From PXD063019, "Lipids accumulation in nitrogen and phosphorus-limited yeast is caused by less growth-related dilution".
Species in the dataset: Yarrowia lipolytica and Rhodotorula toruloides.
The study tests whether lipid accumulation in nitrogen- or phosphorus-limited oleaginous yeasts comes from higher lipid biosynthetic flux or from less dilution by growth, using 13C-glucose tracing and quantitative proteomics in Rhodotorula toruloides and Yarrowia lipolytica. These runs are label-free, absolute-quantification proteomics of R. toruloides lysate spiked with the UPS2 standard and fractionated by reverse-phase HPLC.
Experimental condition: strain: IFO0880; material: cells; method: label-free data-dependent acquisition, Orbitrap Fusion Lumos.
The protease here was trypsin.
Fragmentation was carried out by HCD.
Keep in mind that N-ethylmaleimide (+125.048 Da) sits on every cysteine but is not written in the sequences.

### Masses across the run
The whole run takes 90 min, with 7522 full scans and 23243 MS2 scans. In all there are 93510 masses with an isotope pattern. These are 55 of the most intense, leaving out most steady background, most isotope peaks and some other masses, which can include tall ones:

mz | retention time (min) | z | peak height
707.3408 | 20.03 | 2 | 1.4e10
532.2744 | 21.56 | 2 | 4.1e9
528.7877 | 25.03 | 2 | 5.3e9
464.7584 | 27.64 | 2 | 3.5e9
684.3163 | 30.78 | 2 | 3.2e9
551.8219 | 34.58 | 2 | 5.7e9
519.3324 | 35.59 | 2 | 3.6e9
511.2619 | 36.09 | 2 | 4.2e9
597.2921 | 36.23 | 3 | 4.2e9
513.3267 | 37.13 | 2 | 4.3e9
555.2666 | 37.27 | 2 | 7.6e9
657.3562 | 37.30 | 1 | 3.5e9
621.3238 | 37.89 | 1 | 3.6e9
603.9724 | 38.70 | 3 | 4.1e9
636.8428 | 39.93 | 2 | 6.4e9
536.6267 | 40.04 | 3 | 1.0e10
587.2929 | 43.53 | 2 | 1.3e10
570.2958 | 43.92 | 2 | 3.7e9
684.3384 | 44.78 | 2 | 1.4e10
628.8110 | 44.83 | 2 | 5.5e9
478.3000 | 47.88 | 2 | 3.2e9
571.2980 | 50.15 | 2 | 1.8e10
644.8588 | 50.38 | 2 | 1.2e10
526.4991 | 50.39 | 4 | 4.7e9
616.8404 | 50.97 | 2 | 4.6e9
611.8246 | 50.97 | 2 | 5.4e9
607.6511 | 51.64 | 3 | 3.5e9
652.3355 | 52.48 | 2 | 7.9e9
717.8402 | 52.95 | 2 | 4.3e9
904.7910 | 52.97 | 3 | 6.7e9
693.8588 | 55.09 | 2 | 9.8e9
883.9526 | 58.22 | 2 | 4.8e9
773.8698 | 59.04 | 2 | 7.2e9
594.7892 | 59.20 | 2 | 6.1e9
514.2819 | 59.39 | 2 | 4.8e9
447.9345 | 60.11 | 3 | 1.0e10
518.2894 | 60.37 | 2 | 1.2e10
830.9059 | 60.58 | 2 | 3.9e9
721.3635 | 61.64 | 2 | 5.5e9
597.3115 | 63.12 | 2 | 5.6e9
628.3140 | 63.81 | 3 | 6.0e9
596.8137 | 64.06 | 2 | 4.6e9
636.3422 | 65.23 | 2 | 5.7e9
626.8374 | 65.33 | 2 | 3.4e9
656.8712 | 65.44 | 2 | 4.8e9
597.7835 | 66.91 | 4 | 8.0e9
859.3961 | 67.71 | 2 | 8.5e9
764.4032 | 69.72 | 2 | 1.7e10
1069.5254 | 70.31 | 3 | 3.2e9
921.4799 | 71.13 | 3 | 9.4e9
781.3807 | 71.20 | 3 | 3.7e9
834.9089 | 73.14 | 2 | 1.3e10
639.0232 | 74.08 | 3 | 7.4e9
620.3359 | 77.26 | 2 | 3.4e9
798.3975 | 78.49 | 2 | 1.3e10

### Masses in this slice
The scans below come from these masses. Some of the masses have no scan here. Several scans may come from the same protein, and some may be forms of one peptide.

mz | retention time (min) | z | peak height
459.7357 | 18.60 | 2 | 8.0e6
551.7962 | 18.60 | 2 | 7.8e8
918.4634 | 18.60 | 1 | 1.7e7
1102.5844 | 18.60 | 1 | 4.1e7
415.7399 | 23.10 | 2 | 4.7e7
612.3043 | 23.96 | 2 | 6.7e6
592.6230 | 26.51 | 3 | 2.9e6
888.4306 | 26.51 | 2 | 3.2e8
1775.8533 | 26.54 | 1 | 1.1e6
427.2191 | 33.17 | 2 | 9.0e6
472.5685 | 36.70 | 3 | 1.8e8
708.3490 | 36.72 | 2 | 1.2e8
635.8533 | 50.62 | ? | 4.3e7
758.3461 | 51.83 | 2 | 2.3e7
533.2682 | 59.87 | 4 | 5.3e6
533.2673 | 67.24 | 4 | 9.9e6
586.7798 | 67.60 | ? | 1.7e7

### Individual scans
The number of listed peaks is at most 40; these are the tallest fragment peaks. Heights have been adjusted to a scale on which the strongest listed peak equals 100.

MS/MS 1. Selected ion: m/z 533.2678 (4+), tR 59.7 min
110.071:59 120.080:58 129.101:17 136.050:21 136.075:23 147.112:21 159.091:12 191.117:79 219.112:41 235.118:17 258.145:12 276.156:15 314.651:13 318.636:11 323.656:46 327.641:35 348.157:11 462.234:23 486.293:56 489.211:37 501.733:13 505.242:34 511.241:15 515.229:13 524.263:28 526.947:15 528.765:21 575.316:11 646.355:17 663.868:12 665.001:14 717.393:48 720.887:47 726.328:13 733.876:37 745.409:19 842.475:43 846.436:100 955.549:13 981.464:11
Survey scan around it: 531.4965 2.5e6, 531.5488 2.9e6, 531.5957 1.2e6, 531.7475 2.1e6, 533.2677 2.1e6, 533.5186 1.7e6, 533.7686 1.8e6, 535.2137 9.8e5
Identified fragments: 110.071 Imm-H | 120.080 Imm-F | 486.293 y4+ | 720.887 y12++ | 842.475 y7+ | 147.112 y1+ | 528.765 p-H2O++++ | 235.118 b2+ | 129.101 y1-H2O+ | 276.156 y2+ | 511.241 b13+++ | 665.001 y17+++ | 955.549 y8+ | 258.145 y2-H2O+ | 663.868 y11++ | 159.091 Imm-W
Sequences that fit:
1. HPQSSH(+15.99)NSFHLGWLPLEK [likely, 65%]
2. other [unlikely, 35%]
Protein: BY PROTMAP: gi|472588334|gb|EMS25806.1| lupus La protein [Rhodosporidium toruloides NP11] gi|647396121|emb|CDR38144.1| RHTO0S03e04522g1_1 [Rhodosporidium toruloides] (FGENESH: predicted gene_1.683, A0A0K3C894), if the peptide is right

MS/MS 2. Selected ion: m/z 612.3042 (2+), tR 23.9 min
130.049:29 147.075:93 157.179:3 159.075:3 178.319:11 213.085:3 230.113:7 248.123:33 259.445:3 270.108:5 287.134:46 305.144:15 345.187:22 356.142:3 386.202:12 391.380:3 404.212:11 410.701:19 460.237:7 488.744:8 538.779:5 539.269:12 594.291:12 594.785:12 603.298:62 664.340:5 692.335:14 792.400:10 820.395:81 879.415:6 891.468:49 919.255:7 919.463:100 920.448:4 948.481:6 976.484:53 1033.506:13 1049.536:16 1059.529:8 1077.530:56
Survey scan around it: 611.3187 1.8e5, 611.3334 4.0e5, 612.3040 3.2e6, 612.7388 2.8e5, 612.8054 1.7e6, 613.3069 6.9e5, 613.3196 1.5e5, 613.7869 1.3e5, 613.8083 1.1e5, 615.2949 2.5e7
Identified fragments: 919.463 b8+ | 147.075 y1+ | 820.395 b7+ | 603.298 p-H2O++ | 1077.530 b10+ | 976.484 b9+ | 891.468 a8+ | 287.134 y3-H2O+ | 248.123 y2+ | 130.049 y1-NH3+ | 345.187 b3+ | 410.701 b7++ | 1049.536 a10+ | 305.144 y3+ | 692.335 b6+ | 539.269 b10++ | 386.202 y4-H2O+ | 404.212 y4+ | 792.400 a7+ | 488.744 b9++ | 1059.529 b10-H2O+ | 230.113 y2-H2O+ | 460.237 b8++ | 879.415 y8+ | 664.340 a6+ | 159.075 internal-GT
Sequences that fit:
1. TSRPSYQVGTQ [confident, 99%]
Protein: DNA-directed RNA polymerases I and III subunit RPAC1 (FGENESH: predicted gene_13.171, A0A0K3CPU6)

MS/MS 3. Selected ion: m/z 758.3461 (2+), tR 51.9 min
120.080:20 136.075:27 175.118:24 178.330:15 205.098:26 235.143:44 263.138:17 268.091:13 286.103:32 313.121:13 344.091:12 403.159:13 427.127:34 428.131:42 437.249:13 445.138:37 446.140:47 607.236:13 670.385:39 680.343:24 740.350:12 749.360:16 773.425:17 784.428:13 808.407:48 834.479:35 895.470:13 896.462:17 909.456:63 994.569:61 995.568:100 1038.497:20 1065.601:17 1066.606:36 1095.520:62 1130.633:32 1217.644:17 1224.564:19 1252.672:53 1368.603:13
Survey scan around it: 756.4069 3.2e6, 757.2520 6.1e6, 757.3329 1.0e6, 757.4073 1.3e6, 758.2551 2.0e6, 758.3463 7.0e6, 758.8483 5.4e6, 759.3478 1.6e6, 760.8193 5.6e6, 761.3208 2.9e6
Identified fragments: 909.456 y8+ | 1095.520 y10+ | 808.407 y7+ | 136.075 Imm-Y | 205.098 b2+ | 680.343 y5+ | 175.118 y1+ | 1038.497 y9+ | 120.080 Imm-F | 1224.564 y11+ | 437.249 y3+ | 607.236 b6+ | 1368.603 y13+ | 403.159 b4-H2O+
Sequences that fit:
1. FGSEGETGAGWYVR [confident, 99%]
Protein: BY PROTMAP: gi|472588334|gb|EMS25806.1| lupus La protein [Rhodosporidium toruloides NP11] gi|647396121|emb|CDR38144.1| RHTO0S03e04522g1_1 [Rhodosporidium toruloides] (FGENESH: predicted gene_1.683, A0A0K3C894)
Another precursor seems to contribute: YVGEAPLNPSPTLR [z=2] - 263.138 b2+ | 670.385 y6+ | 784.428 y7+ | 994.569 y9+ | 1065.601 y10+

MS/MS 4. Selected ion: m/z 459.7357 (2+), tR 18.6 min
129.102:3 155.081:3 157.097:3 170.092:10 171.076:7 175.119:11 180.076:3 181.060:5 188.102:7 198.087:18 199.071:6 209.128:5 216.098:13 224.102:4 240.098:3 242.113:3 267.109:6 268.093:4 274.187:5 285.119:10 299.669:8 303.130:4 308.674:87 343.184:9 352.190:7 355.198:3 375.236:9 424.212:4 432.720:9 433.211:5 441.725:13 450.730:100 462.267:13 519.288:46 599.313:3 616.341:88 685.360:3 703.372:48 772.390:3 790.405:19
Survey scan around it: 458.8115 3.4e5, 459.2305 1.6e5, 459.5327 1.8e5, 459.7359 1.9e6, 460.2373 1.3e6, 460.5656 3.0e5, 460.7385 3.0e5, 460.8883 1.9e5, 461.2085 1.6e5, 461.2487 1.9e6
Identified fragments: 450.730 p-H2O++ | 616.341 y6+ | 308.674 y6++ | 703.372 y7+ | 519.288 y5+ | 790.405 y8+ | 198.087 b2-H2O+ | 462.267 y4+ | 216.098 b2+ | 175.119 y1+ | 285.119 b3-H2O+ | 343.184 y7-H2O++ | 375.236 y3+ | 299.669 y6-H2O++ | 352.190 y7++ | 188.102 a2+ | 199.071 b2-NH3+ | 274.187 y2+ | 303.130 b3+ | 224.102 internal-SPG-H2O | 242.113 internal-SPG | 685.360 y7-H2O+ | 772.390 y8-H2O+ | 155.081 internal-PG | 599.313 y6-NH3+
Sequences that fit:
1. QSSPGSTVR [confident, 99%]
Protein: DNA replication factor A subunit Ssb3 (FGENESH: predicted gene_1.217, A0A061AG45)

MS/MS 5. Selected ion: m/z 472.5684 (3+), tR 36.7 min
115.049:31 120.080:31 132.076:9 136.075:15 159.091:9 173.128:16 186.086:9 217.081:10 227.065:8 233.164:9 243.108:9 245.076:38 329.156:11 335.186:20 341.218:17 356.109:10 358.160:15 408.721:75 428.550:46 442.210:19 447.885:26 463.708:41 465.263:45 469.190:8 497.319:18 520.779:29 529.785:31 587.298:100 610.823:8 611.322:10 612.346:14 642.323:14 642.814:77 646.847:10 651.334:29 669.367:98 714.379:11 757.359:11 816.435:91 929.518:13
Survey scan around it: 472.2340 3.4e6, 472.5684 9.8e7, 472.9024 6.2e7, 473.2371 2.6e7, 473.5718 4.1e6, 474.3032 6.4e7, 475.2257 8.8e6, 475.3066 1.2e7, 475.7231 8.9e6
Identified fragments: 587.298 y10++ | 669.367 y6+ | 816.435 y7+ | 642.814 y11-NH3++ | 408.721 y7++ | 465.263 y8++ | 245.076 internal-DE | 115.049 b2+ | 120.080 Imm-F | 529.785 y9++ | 520.779 y9-H2O++ | 651.334 y11++ | 335.186 y6++ | 497.319 y4+ | 341.218 y3+ | 358.160 internal-DEL | 642.323 y11-H2O++ | 612.346 y5+ | 929.518 y8+ | 329.156 internal-GDR | 217.081 internal-DE-CO | 186.086 internal-GQ | 243.108 b3+ | 227.065 internal-DE-H2O
Sequences that fit:
1. GGQDELFGDRPPK [confident, 99%]
Protein: DNA-directed RNA polymerases I and III subunit RPAC1 (FGENESH: predicted gene_13.171, A0A0K3CPU6)

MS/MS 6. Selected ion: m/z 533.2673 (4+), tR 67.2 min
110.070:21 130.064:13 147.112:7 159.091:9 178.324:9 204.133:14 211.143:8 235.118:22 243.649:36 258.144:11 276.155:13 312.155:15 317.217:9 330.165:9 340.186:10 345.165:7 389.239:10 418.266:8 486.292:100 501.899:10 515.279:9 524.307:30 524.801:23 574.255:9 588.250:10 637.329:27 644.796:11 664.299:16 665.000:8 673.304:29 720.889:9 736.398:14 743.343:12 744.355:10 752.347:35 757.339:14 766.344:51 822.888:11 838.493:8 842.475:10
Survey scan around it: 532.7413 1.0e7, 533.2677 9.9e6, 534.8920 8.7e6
Identified fragments: 486.292 y4+ | 766.344 b13++ | 243.649 y4++ | 673.304 b12++ | 235.118 b2+ | 110.070 Imm-H | 664.299 b12-H2O++ | 757.339 b13-H2O++ | 276.155 y2+ | 822.888 b14++ | 258.144 y2-H2O+ | 644.796 b11++ | 588.250 b10++ | 842.475 y7+ | 340.186 internal-PLE | 389.239 y3+ | 720.889 y12++ | 159.091 Imm-W | 211.143 internal-LP | 665.000 y17+++ | 345.165 b3-H2O+ | 147.112 y1+
Sequences that fit:
1. HPQSSH(+15.99)NSFHLGWLPLEK [possible, 55%]
2. HPQSSHNSFH(+15.99)LGWLPLEK [unlikely, 15%]
3. other [unlikely, 30%]
Same sequence; the site is what is uncertain.
Protein: BY PROTMAP: gi|472588334|gb|EMS25806.1| lupus La protein [Rhodosporidium toruloides NP11] gi|647396121|emb|CDR38144.1| RHTO0S03e04522g1_1 [Rhodosporidium toruloides] (FGENESH: predicted gene_1.683, A0A0K3C894), if the peptide is right

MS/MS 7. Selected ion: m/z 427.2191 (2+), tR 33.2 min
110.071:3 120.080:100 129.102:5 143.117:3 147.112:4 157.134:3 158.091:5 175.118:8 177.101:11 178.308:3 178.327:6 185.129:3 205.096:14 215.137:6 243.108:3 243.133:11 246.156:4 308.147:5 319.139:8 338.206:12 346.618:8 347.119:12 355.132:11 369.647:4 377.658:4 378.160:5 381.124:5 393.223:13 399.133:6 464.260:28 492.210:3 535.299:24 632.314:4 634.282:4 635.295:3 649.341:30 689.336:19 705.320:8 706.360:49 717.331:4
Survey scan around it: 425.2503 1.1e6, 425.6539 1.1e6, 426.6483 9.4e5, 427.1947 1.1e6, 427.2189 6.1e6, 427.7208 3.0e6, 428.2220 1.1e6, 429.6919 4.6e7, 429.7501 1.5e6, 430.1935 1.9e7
Identified fragments: 120.080 Imm-F | 706.360 y7+ | 649.341 y6+ | 464.260 y4+ | 535.299 y5+ | 689.336 y7-NH3+ | 205.096 b2+ | 393.223 y3+ | 177.101 a2+ | 319.139 b3+ | 175.118 y1+ | 158.091 y1-NH3+ | 632.314 y6-NH3+ | 246.156 y2+ | 243.108 internal-GNA
Sequences that fit:
1. FGNAAFAR [confident, 99%]
Protein: DNA-directed RNA polymerases I and III subunit RPAC1 (FGENESH: predicted gene_13.171, A0A0K3CPU6)

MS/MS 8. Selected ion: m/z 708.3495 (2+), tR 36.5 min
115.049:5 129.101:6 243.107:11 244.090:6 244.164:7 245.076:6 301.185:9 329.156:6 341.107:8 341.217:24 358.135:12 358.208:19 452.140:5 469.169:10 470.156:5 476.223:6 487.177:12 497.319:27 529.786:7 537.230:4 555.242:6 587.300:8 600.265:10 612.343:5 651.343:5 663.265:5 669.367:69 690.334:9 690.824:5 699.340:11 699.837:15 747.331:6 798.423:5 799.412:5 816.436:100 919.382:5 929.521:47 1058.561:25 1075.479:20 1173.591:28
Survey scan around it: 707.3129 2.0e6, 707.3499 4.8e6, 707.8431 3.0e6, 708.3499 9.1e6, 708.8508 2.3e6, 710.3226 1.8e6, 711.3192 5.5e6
The same neutral mass as scan 5, at another charge and at about the same time. The peaks in common include scan 5's y3+, y4+, y5+, y6+, y7+, y8+, y9++ and y10++.
Identified fragments: 816.436 y7+ | 669.367 y6+ | 929.521 y8+ | 1173.591 y10+ | 497.319 y4+ | 1058.561 y9+ | 341.217 y3+ | 1075.479 b10+ | 699.837 p-NH3++ | 358.135 b4+ | 487.177 b5+ | 243.107 b3+ | 699.340 p-H2O++ | 600.265 b6+ | 469.169 b5-H2O+ | 341.107 b4-NH3+ | 587.300 y10++ | 244.164 y2+ | 529.786 y9++ | 245.076 internal-DE | 129.101 y1-H2O+ | 244.090 internal-QD | 747.331 b7+ | 329.156 internal-GDR | 476.223 internal-FGDR | 612.343 y5+ | 115.049 b2+ | 798.423 y7-H2O+ | 919.382 b9+ | 799.412 y7-NH3+ | 470.156 b5-NH3+
Sequences that fit:
1. GGQDELFGDRPPK [confident, 99%]
Protein: DNA-directed RNA polymerases I and III subunit RPAC1 (FGENESH: predicted gene_13.171, A0A0K3CPU6)

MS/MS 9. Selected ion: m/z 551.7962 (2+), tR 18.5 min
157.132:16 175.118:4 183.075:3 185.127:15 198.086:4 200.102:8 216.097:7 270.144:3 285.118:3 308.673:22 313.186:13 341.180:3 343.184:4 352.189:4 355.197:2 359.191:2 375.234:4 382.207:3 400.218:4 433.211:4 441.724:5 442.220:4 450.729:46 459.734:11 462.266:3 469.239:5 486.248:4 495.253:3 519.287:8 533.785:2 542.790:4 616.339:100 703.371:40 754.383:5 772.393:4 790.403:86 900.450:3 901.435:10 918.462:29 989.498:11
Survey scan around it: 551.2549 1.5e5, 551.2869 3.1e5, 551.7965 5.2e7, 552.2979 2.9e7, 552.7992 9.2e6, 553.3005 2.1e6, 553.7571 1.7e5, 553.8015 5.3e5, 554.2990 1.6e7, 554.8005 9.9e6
Relative to scan 4, this peptide measures about 184.12 Da heavier. The two peak together, so the shorter may have broken off the longer in the ion source. Recurring here: that scan's y3+, y4+, y5+, y6+, y6++, y7+, y7++ and y8+. Moved by the same mass: that scan's b2+ to 400.218 (b4+ here).
Identified fragments: 616.339 y6+ | 790.403 y8+ | 450.729 y9-H2O++ | 703.371 y7+ | 918.462 y9+ | 308.673 y6++ | 157.132 a2+ | 185.127 b2+ | 313.186 b3+ | 989.498 y10+ | 459.734 y9++ | 901.435 y9-NH3+ | 519.287 y5+ | 200.102 internal-AQ | 216.097 internal-QS | 469.239 b5-H2O+ | 486.248 y10-H2O++ | 175.118 y1+ | 198.086 internal-QS-H2O | 343.184 y7-H2O++ | 400.218 b4+ | 542.790 p-H2O++ | 352.189 y7++ | 772.393 y8-H2O+ | 375.234 y3+ | 462.266 y4+ | 900.450 y9-H2O+ | 495.253 y10++ | 382.207 b4-H2O+
Sequences that fit:
1. LAQSSPGSTVR [confident, 99%]
Protein: DNA replication factor A subunit Ssb3 (FGENESH: predicted gene_1.217, A0A061AG45)

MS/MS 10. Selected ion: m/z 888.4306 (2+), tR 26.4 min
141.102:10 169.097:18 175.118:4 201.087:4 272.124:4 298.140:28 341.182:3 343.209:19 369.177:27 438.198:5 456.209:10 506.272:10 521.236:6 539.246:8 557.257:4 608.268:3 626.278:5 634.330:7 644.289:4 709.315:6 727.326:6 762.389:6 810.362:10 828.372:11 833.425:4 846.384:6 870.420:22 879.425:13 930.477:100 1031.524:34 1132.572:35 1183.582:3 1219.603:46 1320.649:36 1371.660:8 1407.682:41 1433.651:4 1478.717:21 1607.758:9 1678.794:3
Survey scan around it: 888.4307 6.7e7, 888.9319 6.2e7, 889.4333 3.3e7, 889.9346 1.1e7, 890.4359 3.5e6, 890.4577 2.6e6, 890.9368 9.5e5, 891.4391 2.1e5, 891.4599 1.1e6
Identified fragments: 930.477 y8+ | 1219.603 y11+ | 1407.682 y13+ | 1320.649 y12+ | 1132.572 y10+ | 1031.524 y9+ | 298.140 b3+ | 369.177 b4+ | 1478.717 y14+ | 343.209 y3+ | 169.097 b2+ | 879.425 p-H2O++ | 828.372 b9-H2O+ | 506.272 y4+ | 141.102 a2+ | 456.209 b5+ | 1607.758 y15+ | 539.246 b6-H2O+ | 634.330 y5+ | 846.384 b9+ | 762.389 y6+ | 727.326 b8-H2O+ | 626.278 b7-H2O+ | 438.198 b5-H2O+ | 201.087 internal-AE | 1433.651 b14+ | 557.257 b6+ | 272.124 internal-AEA | 175.118 y1+ | 644.289 b7+ | 833.425 y7+ | 1678.794 y16+ | 341.182 a4+
Sequences that fit:
1. PAEASTSTTPAQQYPAR [confident, 99%]
Protein: BY PROTMAP: gi|472588334|gb|EMS25806.1| lupus La protein [Rhodosporidium toruloides NP11] gi|647396121|emb|CDR38144.1| RHTO0S03e04522g1_1 [Rhodosporidium toruloides] (FGENESH: predicted gene_1.683, A0A0K3C894)

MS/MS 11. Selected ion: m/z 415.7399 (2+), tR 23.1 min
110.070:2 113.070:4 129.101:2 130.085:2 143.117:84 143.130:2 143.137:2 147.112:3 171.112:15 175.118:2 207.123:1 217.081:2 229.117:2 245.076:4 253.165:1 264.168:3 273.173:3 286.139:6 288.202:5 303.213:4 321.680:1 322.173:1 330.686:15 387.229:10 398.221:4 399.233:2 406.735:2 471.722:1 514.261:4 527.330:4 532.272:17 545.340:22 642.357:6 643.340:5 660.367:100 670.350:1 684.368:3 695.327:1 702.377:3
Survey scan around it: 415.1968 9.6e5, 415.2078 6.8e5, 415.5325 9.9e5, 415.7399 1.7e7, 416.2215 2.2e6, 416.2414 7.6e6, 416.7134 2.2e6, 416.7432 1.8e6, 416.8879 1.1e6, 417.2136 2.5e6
Identified fragments: 660.367 y5+ | 143.117 a2+ | 545.340 y4+ | 330.686 y5++ | 171.112 b2+ | 387.229 y6++ | 642.357 y5-H2O+ | 286.139 b3+ | 643.340 y5-NH3+ | 303.213 y2+ | 527.330 y4-H2O+ | 514.261 internal-DELR | 245.076 internal-DE | 264.168 y4-H2O++ | 684.368 b6+ | 147.112 y1+ | 273.173 y4++ | 129.101 y1-H2O+ | 229.117 internal-LD | 406.735 p-H2O++ | 130.085 y1-NH3+ | 217.081 internal-DE-CO | 399.233 internal-ELR | 322.173 y5-NH3++ | 321.680 y5-H2O++
Sequences that fit:
1. GLDELRK [possible, 45%]
2. GIDELRK [unlikely, 20%]
3. other [unlikely, 35%]
These differ only by I and L, which have the same mass.
Protein: BY PROTMAP: gi|647397343|emb|CDR40319.1| RHTO0S05e01420g1_1 [Rhodosporidium toruloides] (FGENESH: predicted gene_6.480, A0A0K3CGH5), if the peptide is right

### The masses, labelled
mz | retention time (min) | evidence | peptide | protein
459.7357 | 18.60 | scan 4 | QSSPGSTVR | DNA replication factor A subunit Ssb3 (A0A061AG45)
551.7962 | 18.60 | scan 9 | LAQSSPGSTVR | DNA replication factor A subunit Ssb3 (A0A061AG45)
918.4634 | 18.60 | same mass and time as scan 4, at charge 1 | QSSPGSTVR | DNA replication factor A subunit Ssb3 (A0A061AG45)
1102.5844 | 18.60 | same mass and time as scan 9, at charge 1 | LAQSSPGSTVR | DNA replication factor A subunit Ssb3 (A0A061AG45)
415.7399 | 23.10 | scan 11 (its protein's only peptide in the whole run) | GLDELRK (only a guess) | BY PROTMAP: gi|647397343|emb|CDR40319.1| RHTO0S05e01420g1_1 [Rhodosporidium toruloides] (A0A0K3CGH5), if the peptide is right (rests on one peptide)
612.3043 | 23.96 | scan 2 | TSRPSYQVGTQ | DNA-directed RNA polymerases I and III subunit RPAC1 (A0A0K3CPU6)
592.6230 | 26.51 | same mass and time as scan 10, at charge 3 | PAEASTSTTPAQQYPAR | BY PROTMAP: gi|472588334|gb|EMS25806.1| lupus La protein [Rhodosporidium toruloides NP11] gi|647396121|emb|CDR38144.1| RHTO0S03e04522g1_1 [Rhodosporidium toruloides] (A0A0K3C894)
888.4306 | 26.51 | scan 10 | PAEASTSTTPAQQYPAR | BY PROTMAP: gi|472588334|gb|EMS25806.1| lupus La protein [Rhodosporidium toruloides NP11] gi|647396121|emb|CDR38144.1| RHTO0S03e04522g1_1 [Rhodosporidium toruloides] (A0A0K3C894)
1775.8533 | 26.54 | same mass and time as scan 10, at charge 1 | PAEASTSTTPAQQYPAR | BY PROTMAP: gi|472588334|gb|EMS25806.1| lupus La protein [Rhodosporidium toruloides NP11] gi|647396121|emb|CDR38144.1| RHTO0S03e04522g1_1 [Rhodosporidium toruloides] (A0A0K3C894)
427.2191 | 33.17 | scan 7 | FGNAAFAR | DNA-directed RNA polymerases I and III subunit RPAC1 (A0A0K3CPU6)
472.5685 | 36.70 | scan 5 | GGQDELFGDRPPK | DNA-directed RNA polymerases I and III subunit RPAC1 (A0A0K3CPU6)
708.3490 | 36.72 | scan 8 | GGQDELFGDRPPK | DNA-directed RNA polymerases I and III subunit RPAC1 (A0A0K3CPU6)
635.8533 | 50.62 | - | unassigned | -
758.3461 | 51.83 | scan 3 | FGSEGETGAGWYVR | BY PROTMAP: gi|472588334|gb|EMS25806.1| lupus La protein [Rhodosporidium toruloides NP11] gi|647396121|emb|CDR38144.1| RHTO0S03e04522g1_1 [Rhodosporidium toruloides] (A0A0K3C894)
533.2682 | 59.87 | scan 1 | HPQSSH(+15.99)NSFHLGWLPLEK (uncertain) | BY PROTMAP: gi|472588334|gb|EMS25806.1| lupus La protein [Rhodosporidium toruloides NP11] gi|647396121|emb|CDR38144.1| RHTO0S03e04522g1_1 [Rhodosporidium toruloides] (A0A0K3C894), if the peptide is right
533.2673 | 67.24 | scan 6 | HPQSSH(+15.99)NSFHLGWLPLEK (uncertain) | BY PROTMAP: gi|472588334|gb|EMS25806.1| lupus La protein [Rhodosporidium toruloides NP11] gi|647396121|emb|CDR38144.1| RHTO0S03e04522g1_1 [Rhodosporidium toruloides] (A0A0K3C894), if the peptide is right
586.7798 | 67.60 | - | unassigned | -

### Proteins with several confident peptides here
- Scans 2, 5, 7 and 8: 3 peptides of DNA-directed RNA polymerases I and III subunit RPAC1 (FGENESH: predicted gene_13.171, A0A0K3CPU6). These scans cover residues 216-228, 644-651 and 678-688 of its 797 residues.
- Scans 3 and 10: 2 peptides of BY PROTMAP: gi|472588334|gb|EMS25806.1| lupus La protein [Rhodosporidium toruloides NP11] gi|647396121|emb|CDR38144.1| RHTO0S03e04522g1_1 [Rhodosporidium toruloides] (FGENESH: predicted gene_1.683, A0A0K3C894). These scans cover residues 117-130 and 457-473 of its 565 residues. Scans 1 and 6 may belong here too.
- Scans 4 and 9: 2 peptides of DNA replication factor A subunit Ssb3 (FGENESH: predicted gene_1.217, A0A061AG45). These scans cover residues 13-23 of its 108 residues.